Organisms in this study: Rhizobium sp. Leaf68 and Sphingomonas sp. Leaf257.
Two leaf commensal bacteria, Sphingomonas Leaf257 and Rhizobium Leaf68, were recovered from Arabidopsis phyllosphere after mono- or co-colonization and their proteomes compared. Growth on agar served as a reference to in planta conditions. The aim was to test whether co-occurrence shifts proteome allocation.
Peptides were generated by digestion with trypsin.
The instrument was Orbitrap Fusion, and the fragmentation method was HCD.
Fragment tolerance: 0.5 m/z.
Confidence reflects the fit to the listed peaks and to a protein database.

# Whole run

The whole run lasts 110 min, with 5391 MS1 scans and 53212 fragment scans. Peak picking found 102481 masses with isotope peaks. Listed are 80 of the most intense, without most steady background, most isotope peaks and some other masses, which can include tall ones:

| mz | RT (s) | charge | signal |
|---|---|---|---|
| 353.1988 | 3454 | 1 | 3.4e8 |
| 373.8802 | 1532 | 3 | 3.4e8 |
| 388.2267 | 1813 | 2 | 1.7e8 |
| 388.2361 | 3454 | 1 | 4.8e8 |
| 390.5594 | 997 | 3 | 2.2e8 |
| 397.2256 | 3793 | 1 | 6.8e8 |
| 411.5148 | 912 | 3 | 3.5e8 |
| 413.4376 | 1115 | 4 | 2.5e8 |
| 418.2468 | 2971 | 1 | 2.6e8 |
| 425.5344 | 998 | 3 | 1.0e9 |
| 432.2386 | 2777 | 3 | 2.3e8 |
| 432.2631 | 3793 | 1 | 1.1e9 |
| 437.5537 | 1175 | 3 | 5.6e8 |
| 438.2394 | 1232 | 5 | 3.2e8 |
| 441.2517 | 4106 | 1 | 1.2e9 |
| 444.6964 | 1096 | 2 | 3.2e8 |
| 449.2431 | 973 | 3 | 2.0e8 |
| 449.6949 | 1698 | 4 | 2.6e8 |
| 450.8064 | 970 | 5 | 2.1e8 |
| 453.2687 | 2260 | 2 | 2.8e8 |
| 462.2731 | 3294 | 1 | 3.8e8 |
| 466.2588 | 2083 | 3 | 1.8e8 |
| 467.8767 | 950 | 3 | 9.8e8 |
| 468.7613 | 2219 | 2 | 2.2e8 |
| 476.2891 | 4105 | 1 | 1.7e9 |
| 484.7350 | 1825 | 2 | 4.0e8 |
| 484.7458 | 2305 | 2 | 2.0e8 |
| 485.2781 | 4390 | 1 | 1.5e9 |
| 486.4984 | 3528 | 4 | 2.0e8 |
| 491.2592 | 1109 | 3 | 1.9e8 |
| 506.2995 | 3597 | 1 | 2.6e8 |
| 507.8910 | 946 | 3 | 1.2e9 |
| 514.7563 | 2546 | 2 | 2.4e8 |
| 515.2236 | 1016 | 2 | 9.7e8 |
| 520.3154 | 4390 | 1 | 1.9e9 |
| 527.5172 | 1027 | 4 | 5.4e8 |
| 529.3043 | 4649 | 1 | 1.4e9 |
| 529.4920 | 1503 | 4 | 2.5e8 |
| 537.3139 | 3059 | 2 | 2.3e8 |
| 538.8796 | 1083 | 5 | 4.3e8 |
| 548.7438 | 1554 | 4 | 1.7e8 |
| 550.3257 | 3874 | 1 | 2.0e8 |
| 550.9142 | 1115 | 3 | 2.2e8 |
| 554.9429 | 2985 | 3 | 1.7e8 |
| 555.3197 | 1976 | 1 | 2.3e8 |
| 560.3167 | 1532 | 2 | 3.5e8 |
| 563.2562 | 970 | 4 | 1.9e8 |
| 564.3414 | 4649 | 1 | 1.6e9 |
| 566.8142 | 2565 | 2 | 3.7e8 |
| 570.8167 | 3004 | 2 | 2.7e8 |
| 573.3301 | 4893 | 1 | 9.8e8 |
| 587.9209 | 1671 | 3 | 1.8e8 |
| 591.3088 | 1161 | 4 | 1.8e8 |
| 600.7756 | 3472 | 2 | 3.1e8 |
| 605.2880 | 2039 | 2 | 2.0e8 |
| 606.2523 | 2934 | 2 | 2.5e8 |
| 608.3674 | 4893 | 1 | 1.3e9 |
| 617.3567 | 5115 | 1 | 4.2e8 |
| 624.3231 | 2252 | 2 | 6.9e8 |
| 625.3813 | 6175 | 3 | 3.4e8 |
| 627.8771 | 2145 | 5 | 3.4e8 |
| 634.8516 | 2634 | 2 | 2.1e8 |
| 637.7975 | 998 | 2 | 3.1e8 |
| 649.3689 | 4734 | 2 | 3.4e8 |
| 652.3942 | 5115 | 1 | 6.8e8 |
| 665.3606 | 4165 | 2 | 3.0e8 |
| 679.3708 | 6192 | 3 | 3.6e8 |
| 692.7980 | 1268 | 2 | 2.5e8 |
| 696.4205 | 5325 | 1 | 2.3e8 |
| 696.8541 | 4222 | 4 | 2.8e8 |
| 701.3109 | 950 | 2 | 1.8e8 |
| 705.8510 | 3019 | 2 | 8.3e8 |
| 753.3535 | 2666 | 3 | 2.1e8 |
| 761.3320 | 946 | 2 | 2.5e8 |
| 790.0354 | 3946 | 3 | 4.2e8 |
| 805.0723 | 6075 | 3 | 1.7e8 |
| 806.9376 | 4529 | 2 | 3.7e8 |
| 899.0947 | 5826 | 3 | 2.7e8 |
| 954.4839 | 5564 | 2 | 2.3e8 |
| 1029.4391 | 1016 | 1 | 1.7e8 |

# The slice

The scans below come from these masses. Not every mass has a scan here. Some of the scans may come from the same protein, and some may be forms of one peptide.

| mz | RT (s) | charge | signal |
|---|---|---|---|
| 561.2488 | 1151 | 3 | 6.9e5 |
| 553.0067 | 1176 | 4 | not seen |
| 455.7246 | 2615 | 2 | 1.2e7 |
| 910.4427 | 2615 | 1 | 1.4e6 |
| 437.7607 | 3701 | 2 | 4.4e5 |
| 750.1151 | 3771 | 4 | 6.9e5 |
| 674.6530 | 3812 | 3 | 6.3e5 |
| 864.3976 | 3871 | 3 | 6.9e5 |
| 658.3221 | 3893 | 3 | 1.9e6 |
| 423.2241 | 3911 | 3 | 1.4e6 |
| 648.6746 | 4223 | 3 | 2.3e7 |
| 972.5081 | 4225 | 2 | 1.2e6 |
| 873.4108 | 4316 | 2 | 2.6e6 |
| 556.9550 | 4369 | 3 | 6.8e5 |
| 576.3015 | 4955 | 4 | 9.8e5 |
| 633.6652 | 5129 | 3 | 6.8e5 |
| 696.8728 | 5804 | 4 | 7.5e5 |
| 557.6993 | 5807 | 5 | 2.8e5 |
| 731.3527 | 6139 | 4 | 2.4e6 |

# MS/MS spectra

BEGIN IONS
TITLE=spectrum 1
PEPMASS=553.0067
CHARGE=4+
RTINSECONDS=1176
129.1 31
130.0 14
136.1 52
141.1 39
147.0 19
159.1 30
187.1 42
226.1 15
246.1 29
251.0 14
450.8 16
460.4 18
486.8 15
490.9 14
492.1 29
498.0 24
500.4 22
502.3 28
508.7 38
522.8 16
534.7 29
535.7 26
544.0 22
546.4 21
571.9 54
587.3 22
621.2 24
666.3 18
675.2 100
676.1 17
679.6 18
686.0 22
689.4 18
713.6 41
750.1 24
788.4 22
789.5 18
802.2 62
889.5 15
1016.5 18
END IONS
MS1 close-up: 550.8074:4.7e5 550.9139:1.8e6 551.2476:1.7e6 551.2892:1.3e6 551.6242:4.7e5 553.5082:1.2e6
Likeliest peptide: ADYEQPKSGGC(+57.02)PMGGKGGGEVK [0.99]
Matched peaks: 147.0 = y1, 246.1 = y2, 546.4 = y6, 788.4 = y9, 1016.5 = y11, 508.7 = y11^2, 689.4 = y15^2, 802.2 = y17^2, 675.2 = y20^3, 713.6 = y21^3, 187.1 = b2, 889.5 = b18^2, 129.1 = y1-H2O, 159.1 = a2, 460.4 = b8^2 or y10^2, 136.1 = imm. Y

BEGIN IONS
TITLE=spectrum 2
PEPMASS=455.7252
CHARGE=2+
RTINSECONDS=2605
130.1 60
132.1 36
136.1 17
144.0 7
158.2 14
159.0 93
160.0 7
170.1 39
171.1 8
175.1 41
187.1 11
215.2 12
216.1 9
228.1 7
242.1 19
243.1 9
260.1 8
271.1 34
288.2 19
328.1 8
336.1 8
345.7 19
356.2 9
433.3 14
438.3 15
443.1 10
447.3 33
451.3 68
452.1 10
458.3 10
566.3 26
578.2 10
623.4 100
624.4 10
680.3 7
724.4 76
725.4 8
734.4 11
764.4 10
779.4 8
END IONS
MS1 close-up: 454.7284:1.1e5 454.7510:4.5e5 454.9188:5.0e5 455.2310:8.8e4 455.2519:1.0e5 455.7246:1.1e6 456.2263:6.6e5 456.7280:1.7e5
Likeliest peptide: WTGDYLR [0.99]
Matched peaks: 175.1 = y1, 451.3 = y3, 566.3 = y4, 623.4 = y5, 724.4 = y6, 433.3 = y3-H2O, 328.1 = b3-NH3, 260.1 = a2, 288.2 = b2 or y2, 136.1 = imm. Y, 452.1 = y3 iso1, 624.4 = y5 iso1, 725.4 = y6 iso1

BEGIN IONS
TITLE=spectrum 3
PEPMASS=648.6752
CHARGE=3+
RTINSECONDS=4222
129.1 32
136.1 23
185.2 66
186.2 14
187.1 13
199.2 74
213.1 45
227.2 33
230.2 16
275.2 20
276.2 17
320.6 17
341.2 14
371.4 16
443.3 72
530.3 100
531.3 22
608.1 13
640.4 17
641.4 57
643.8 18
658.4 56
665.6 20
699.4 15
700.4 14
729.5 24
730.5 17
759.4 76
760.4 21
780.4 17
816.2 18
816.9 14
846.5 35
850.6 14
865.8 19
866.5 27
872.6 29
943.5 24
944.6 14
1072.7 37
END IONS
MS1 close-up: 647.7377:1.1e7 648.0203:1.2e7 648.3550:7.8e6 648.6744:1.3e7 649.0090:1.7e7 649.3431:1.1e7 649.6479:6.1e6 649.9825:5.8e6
Likeliest peptide: LLFKYDYELTQSPAGAK [0.99]
Matched peaks: 275.2 = y3, 443.3 = y5, 530.3 = y6, 658.4 = y7, 759.4 = y8, 872.6 = y9, 227.2 = b2, 665.6 = b5, 780.4 = b6, 943.5 = b7, 1072.7 = b8, 643.8 = b10^2, 129.1 = y1-H2O, 641.4 = y7-NH3, 371.4 = y8-H2O^2, 850.6 = y15-H2O^2, 199.2 = a2, 640.4 = y12^2 or y7-H2O, 699.4 = b11-NH3^2 or b11-H2O^2, 136.1 = imm. Y, 531.3 = y6 iso1, 760.4 = y8 iso1, 944.6 = b7 iso1

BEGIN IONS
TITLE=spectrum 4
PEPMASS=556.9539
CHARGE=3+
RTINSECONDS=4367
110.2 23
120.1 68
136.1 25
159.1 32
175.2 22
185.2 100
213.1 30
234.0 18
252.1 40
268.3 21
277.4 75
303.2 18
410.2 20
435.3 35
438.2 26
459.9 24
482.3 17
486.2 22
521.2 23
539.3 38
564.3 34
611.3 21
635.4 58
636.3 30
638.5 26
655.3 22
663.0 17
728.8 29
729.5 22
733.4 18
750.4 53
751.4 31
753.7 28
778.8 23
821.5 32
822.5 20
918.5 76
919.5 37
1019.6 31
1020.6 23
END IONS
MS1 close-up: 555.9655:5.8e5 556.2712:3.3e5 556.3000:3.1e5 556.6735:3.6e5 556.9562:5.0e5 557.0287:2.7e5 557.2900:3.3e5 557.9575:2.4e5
Likeliest peptide: IVGGHWTPADAELFR [0.99]
Matched peaks: 175.2 = y1, 435.3 = y3, 564.3 = y4, 635.4 = y5, 750.4 = y6, 821.5 = y7, 918.5 = y8, 459.9 = y8^2, 1019.6 = y9, 728.8 = y13^2, 486.2 = y13^3, 778.8 = y14^2, 213.1 = b2, 663.0 = y11-H2O^2, 185.2 = a2, 733.4 = b7-H2O or y6-NH3, 110.2 = imm. H, 120.1 = imm. F, 159.1 = imm. W, 636.3 = y5 iso1, 822.5 = y7 iso1, 1020.6 = y9 iso1

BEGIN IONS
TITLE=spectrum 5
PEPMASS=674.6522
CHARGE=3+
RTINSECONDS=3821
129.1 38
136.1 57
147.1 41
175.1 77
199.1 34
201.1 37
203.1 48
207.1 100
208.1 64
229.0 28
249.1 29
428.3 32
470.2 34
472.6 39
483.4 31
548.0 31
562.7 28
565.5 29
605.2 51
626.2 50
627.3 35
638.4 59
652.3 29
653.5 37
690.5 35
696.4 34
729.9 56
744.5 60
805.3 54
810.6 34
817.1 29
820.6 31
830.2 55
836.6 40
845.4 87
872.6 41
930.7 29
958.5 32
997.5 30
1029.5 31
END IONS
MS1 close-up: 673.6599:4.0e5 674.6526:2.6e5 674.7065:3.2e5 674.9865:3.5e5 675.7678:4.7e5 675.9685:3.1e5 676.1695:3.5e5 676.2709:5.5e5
Likeliest peptide: MAMNSEETVALTAGGHAFGK [0.90]
Matched peaks: 147.1 = y1, 845.4 = y9, 958.5 = y10, 1029.5 = y11, 203.1 = b2, 836.6 = b17^2, 129.1 = y1-H2O, 175.1 = a2, 744.5 = y8 or y15^2

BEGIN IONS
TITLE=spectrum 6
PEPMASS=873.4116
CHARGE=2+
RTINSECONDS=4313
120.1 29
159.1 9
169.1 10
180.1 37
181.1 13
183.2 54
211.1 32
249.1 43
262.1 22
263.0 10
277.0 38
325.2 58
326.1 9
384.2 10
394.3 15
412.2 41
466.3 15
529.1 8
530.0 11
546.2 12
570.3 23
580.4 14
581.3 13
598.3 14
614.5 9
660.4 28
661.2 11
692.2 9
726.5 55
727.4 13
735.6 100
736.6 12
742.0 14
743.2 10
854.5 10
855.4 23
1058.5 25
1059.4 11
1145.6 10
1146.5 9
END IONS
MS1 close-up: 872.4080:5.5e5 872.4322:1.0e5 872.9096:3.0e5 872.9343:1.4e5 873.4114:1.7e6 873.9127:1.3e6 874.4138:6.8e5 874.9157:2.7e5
Likeliest peptide: FEPLNSWPDNGNLDK [0.90]
Matched peaks: 262.1 = y2, 546.2 = y5, 660.4 = y6, 1058.5 = y9, 530.0 = y9^2, 1145.6 = y10, 735.6 = y13^2, 277.0 = b2, 855.4 = y8-NH3, 726.5 = y13-H2O^2, 249.1 = a2, 159.1 = imm. W, 661.2 = y6 iso1, 1059.4 = y9 iso1, 1146.5 = y10 iso1

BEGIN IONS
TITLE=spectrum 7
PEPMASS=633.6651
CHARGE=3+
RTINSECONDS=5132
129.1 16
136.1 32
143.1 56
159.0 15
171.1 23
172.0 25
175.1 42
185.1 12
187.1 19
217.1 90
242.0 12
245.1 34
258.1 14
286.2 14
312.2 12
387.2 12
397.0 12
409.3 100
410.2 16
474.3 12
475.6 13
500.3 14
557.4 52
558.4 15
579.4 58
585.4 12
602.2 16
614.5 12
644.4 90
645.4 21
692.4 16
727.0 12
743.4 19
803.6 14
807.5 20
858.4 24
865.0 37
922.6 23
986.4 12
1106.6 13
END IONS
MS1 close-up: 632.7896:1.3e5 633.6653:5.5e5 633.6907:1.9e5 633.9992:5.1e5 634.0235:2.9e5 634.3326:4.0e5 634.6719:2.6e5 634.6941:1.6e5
Likeliest peptide: MLYSQGIALDDLGIPHR [0.99]
Matched peaks: 175.1 = y1, 312.2 = y2, 409.3 = y3, 579.4 = y5, 692.4 = y6, 807.5 = y7, 922.6 = y8, 1106.6 = y10, 245.1 = b2, 217.1 = a2, 136.1 = imm. Y, 410.2 = y3 iso1

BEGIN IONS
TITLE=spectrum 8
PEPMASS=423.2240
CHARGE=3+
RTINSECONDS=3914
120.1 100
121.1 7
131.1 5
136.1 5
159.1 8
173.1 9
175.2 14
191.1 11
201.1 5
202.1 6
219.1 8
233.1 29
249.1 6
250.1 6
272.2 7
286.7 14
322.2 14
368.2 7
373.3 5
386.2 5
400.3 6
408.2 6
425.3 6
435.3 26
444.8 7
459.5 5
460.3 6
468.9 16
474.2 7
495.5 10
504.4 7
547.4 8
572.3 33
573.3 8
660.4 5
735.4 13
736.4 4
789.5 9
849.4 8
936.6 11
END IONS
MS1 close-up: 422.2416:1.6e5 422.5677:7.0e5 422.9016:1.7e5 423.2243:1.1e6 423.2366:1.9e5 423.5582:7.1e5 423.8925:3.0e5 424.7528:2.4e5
Likeliest peptide: LFASNYHLFR [0.99]
Matched peaks: 175.2 = y1, 322.2 = y2, 435.3 = y3, 572.3 = y4, 286.7 = y4^2, 735.4 = y5, 368.2 = y5^2, 849.4 = y6, 425.3 = y6^2, 936.6 = y7, 468.9 = y7^2, 504.4 = y8^2, 547.4 = b9^2, 495.5 = y8-H2O^2, 408.2 = b7-H2O^2, 233.1 = a2, 120.1 = imm. F, 136.1 = imm. Y, 573.3 = y4 iso1, 736.4 = y5 iso1

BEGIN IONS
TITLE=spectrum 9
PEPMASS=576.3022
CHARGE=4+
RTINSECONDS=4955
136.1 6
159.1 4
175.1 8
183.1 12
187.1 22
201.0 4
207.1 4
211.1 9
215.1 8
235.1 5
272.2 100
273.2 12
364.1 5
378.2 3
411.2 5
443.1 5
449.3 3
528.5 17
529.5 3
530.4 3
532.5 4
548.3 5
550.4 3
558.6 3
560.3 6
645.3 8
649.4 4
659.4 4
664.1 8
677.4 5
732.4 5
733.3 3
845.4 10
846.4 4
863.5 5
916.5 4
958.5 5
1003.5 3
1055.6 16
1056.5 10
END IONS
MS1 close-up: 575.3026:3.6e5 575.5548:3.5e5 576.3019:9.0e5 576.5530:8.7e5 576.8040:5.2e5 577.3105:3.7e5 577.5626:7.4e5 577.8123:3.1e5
Likeliest peptide: TLYAEVADLPIISPHGHTDPR [0.99]
Matched peaks: 175.1 = y1, 272.2 = y2, 916.5 = y8, 1003.5 = y9, 664.1 = y12^2, 215.1 = b2, 378.2 = b3, 449.3 = b4, 677.4 = b6, 863.5 = b8, 560.3 = b5-H2O, 659.4 = b6-H2O, 845.4 = b8-H2O, 528.5 = b10-H2O^2, 187.1 = a2, 649.4 = a6, 1055.6 = b10-H2O or b20-H2O^2, 136.1 = imm. Y, 846.4 = b8-H2O iso1

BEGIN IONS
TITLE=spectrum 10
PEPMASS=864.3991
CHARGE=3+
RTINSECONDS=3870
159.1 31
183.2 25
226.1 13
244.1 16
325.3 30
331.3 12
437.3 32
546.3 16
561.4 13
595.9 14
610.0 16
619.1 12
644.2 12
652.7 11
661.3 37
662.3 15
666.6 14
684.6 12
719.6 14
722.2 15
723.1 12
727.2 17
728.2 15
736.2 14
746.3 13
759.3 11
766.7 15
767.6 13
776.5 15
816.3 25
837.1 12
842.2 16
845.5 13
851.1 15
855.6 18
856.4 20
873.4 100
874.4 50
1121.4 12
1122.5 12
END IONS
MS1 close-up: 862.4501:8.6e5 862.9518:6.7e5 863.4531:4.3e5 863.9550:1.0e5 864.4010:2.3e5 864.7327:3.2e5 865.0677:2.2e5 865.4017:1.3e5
Likeliest peptide: GGSSSGQQRFEPLNSWPDN(+0.98)GNLDK [0.85]; or other [0.15]
Matched peaks: 546.3 = y5, 661.3 = y6, 331.3 = y6^2, 776.5 = y7, 873.4 = y8, 437.3 = y8^2, 736.2 = y13^2, 845.5 = b9, 1121.4 = b11, 610.0 = b12^2, 666.6 = b13^2, 766.7 = b15^2, 244.1 = y2-H2O, 644.2 = y6-NH3, 759.3 = y7-NH3, 856.4 = y8-NH3, 851.1 = b16-H2O^2, 561.4 = b11^2 or b7, 159.1 = imm. W, 662.3 = y6 iso1, 874.4 = y8 iso1

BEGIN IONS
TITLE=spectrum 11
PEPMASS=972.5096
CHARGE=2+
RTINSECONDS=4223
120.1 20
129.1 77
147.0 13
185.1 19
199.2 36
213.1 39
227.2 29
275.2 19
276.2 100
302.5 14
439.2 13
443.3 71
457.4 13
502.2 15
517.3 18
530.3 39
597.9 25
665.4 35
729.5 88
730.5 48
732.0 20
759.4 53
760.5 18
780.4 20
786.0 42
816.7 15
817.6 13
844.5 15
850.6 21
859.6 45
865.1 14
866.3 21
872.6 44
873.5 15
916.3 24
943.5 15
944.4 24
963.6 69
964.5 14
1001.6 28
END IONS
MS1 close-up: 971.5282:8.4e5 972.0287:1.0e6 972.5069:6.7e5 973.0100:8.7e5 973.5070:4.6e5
Same neutral mass as scan 3, in a different charge state and at about the same time. The peaks in common include scan 3's b5, b6, b7, y3, y5, y6, y8 and y9.
Likeliest peptide: LLFKYDYELTQSPAGAK [0.99]
Matched peaks: 147.0 = y1, 275.2 = y3, 443.3 = y5, 530.3 = y6, 759.4 = y8, 872.6 = y9, 1001.6 = y10, 786.0 = y14^2, 859.6 = y15^2, 916.3 = y16^2, 227.2 = b2, 502.2 = b4, 665.4 = b5, 780.4 = b6, 943.5 = b7, 129.1 = y1-H2O, 850.6 = y15-H2O^2, 199.2 = a2, 963.6 = parent-H2O^2, 120.1 = imm. F, 760.5 = y8 iso1, 873.5 = y9 iso1

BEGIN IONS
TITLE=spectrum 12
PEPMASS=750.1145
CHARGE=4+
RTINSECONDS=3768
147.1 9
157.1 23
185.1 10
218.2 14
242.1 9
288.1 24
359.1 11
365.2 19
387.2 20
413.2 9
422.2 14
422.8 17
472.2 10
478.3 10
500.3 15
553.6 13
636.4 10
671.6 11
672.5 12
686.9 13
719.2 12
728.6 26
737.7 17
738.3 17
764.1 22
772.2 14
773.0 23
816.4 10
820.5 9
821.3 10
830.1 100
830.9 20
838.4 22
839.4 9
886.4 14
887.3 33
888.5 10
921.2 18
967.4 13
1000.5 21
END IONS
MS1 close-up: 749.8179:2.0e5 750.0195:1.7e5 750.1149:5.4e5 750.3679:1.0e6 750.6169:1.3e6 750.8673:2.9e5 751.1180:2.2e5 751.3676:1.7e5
Likeliest peptide: ALGATATDHGHPTAATANLSTAEC(+57.02)EALFAK [0.90]
Matched peaks: 147.1 = y1, 218.2 = y2, 365.2 = y3, 478.3 = y4, 967.4 = y8, 185.1 = b2, 242.1 = b3, 686.9 = b15^2, 773.0 = b17^2, 830.1 = b18^2, 886.4 = b19^2, 764.1 = b17-H2O^2, 921.2 = b20-H2O^2, 157.1 = a2, 838.4 = y7 or b9

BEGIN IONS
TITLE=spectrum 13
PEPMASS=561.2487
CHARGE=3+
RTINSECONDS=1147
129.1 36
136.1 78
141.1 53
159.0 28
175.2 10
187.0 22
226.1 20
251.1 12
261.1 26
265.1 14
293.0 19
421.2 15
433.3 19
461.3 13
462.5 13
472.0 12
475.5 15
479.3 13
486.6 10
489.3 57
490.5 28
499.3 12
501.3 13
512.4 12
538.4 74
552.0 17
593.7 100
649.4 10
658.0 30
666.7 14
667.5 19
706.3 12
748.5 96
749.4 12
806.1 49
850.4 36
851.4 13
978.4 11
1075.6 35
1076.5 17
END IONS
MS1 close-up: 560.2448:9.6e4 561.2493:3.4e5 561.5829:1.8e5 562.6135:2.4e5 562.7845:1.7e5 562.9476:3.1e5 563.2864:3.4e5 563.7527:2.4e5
Against scan 1, this peptide measures about 527.27 Da lighter. The peaks in common include scan 1's b2. Shifted by that mass, divided by the ion's charge: scan 1's y9 to 261.1 (y3 here), y11 to 489.3 (y5 here), y17^2 to 538.4 (y11^2 here), y20^3 to 499.3 (y14^3 here).
Likeliest peptide: ADYEQPKSGGC(+57.02)PMGGK [0.99]
Matched peaks: 261.1 = y3, 489.3 = y5, 649.4 = y6, 706.3 = y7, 850.4 = y9, 978.4 = y10, 1075.6 = y11, 538.4 = y11^2, 666.7 = y13^2, 748.5 = y14^2, 499.3 = y14^3, 806.1 = y15^2, 187.0 = b2, 479.3 = b4, 129.1 = y1-H2O, 658.0 = y13-H2O^2, 461.3 = b4-H2O, 136.1 = imm. Y, 851.4 = y9 iso1, 1076.5 = y11 iso1

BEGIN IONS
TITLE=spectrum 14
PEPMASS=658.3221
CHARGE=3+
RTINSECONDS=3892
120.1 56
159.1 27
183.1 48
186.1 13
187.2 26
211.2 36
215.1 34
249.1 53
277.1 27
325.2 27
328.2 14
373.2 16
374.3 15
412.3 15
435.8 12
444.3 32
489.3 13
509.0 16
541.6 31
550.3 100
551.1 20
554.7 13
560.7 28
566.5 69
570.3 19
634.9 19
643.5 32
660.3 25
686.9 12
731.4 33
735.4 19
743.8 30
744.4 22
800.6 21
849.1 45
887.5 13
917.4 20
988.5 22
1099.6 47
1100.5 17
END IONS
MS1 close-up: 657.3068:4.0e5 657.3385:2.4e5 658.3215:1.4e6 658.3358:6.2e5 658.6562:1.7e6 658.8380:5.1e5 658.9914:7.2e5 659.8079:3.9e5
Compared with scan 6, the neutral mass is about 227.14 Da heavier. Recurring here: that scan's b2. Shifted by that mass, divided by the ion's charge: scan 6's y2 to 489.3 (y4 here), y6 to 887.5 (y8 here), y9^2 to 643.5 (y11^2 here), y13^2 to 849.1 (y15^2 here).
Likeliest peptide: FEPLNSWPDNGNLDKAR [0.99]
Matched peaks: 489.3 = y4, 887.5 = y8, 444.3 = y8^2, 1099.6 = y10, 550.3 = y10^2, 643.5 = y11^2, 743.8 = y13^2, 849.1 = y15^2, 566.5 = y15^3, 277.1 = b2, 249.1 = a2, 660.3 = a6, 800.6 = y14^2 or b14^2, 120.1 = imm. F, 159.1 = imm. W, 1100.5 = y10 iso1

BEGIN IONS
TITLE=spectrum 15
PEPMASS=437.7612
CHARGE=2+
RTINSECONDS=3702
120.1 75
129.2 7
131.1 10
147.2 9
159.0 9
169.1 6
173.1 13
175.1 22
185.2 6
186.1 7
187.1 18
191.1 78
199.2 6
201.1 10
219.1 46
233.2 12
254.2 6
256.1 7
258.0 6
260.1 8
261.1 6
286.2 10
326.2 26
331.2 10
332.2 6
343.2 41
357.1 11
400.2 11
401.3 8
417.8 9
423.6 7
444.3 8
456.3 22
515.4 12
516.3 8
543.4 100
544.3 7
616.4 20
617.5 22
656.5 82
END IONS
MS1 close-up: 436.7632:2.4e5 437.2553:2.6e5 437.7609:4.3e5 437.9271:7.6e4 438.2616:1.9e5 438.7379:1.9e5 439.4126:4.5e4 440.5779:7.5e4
Likeliest peptide: AFLSIPAR [0.99]
Matched peaks: 175.1 = y1, 343.2 = y3, 456.3 = y4, 543.4 = y5, 656.5 = y6, 219.1 = b2, 326.2 = y3-NH3, 201.1 = b2-H2O, 191.1 = a2, 120.1 = imm. F, 544.3 = y5 iso1

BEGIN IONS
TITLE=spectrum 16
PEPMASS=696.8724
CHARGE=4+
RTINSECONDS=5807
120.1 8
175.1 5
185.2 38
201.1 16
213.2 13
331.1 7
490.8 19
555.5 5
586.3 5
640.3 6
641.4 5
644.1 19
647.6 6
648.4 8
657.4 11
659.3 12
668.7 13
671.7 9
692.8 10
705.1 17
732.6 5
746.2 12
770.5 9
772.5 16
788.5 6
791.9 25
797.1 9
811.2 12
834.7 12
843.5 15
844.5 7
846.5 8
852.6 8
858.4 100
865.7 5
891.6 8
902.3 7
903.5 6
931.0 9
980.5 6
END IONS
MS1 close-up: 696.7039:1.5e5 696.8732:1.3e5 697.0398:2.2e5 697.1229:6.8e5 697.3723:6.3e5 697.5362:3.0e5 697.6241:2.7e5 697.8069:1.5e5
Likeliest peptide: LVAEHRLEEDEAVELAHALTNGLVR [0.99]
Matched peaks: 175.1 = y1, 659.3 = y6, 772.5 = y7, 843.5 = y8, 980.5 = y9, 490.8 = y9^2, 647.6 = y12^2, 732.6 = y14^2, 797.1 = y15^2, 834.7 = y22^3, 213.2 = b2, 811.2 = b14^2, 185.2 = a2, 746.2 = b13^2 or y20^3, 858.4 = y23^3 or b15-H2O^2, 692.8 = parent-H2O^4, 844.5 = y8 iso1

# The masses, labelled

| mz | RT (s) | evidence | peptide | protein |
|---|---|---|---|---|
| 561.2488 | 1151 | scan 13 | ADYEQPKSGGC(+57.02)PMGGK | katG |
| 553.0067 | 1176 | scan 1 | ADYEQPKSGGC(+57.02)PMGGKGGGEVK | katG |
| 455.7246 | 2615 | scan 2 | WTGDYLR | katG |
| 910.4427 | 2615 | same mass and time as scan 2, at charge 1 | WTGDYLR | katG |
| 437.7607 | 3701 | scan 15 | AFLSIPAR | uxaC |
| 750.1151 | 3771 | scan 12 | ALGATATDHGHPTAATANLSTAEC(+57.02)EALFAK | uxaC |
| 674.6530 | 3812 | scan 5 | MAMNSEETVALTAGGHAFGK | katG |
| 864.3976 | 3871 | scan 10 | GGSSSGQQRFEPLNSWPDN(+0.98)GNLDK | katG |
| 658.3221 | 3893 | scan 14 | FEPLNSWPDNGNLDKAR | katG |
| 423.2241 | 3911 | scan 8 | LFASNYHLFR | uxaC |
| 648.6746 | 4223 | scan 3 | LLFKYDYELTQSPAGAK | katG |
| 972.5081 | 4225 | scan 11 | LLFKYDYELTQSPAGAK | katG |
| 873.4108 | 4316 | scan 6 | FEPLNSWPDNGNLDK | katG |
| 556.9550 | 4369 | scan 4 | IVGGHWTPADAELFR | uxaC |
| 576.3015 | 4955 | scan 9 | TLYAEVADLPIISPHGHTDPR | uxaC |
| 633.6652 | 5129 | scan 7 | MLYSQGIALDDLGIPHR | uxaC |
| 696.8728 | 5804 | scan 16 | LVAEHRLEEDEAVELAHALTNGLVR | uxaC |
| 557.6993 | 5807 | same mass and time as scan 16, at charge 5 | LVAEHRLEEDEAVELAHALTNGLVR | uxaC |
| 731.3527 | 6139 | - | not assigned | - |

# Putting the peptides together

- Scans 1, 2, 3, 5, 6, 10, 11, 13 and 14: 8 peptides of Catalase-peroxidase (katG, A0ABU5LLH5, Sphingomonas sanguinis). These scans cover residues 2-23, 117-142, 257-276 and 329-352 of its 741 residues.
- Scans 4, 7, 8, 9, 12, 15 and 16: 7 peptides of Uronate isomerase (uxaC, A0A147JCC7, Sphingomonas sanguinis). These scans cover residues 25-45, 70-86, 100-109, 242-286, 419-426 and 441-465 of its 470 residues.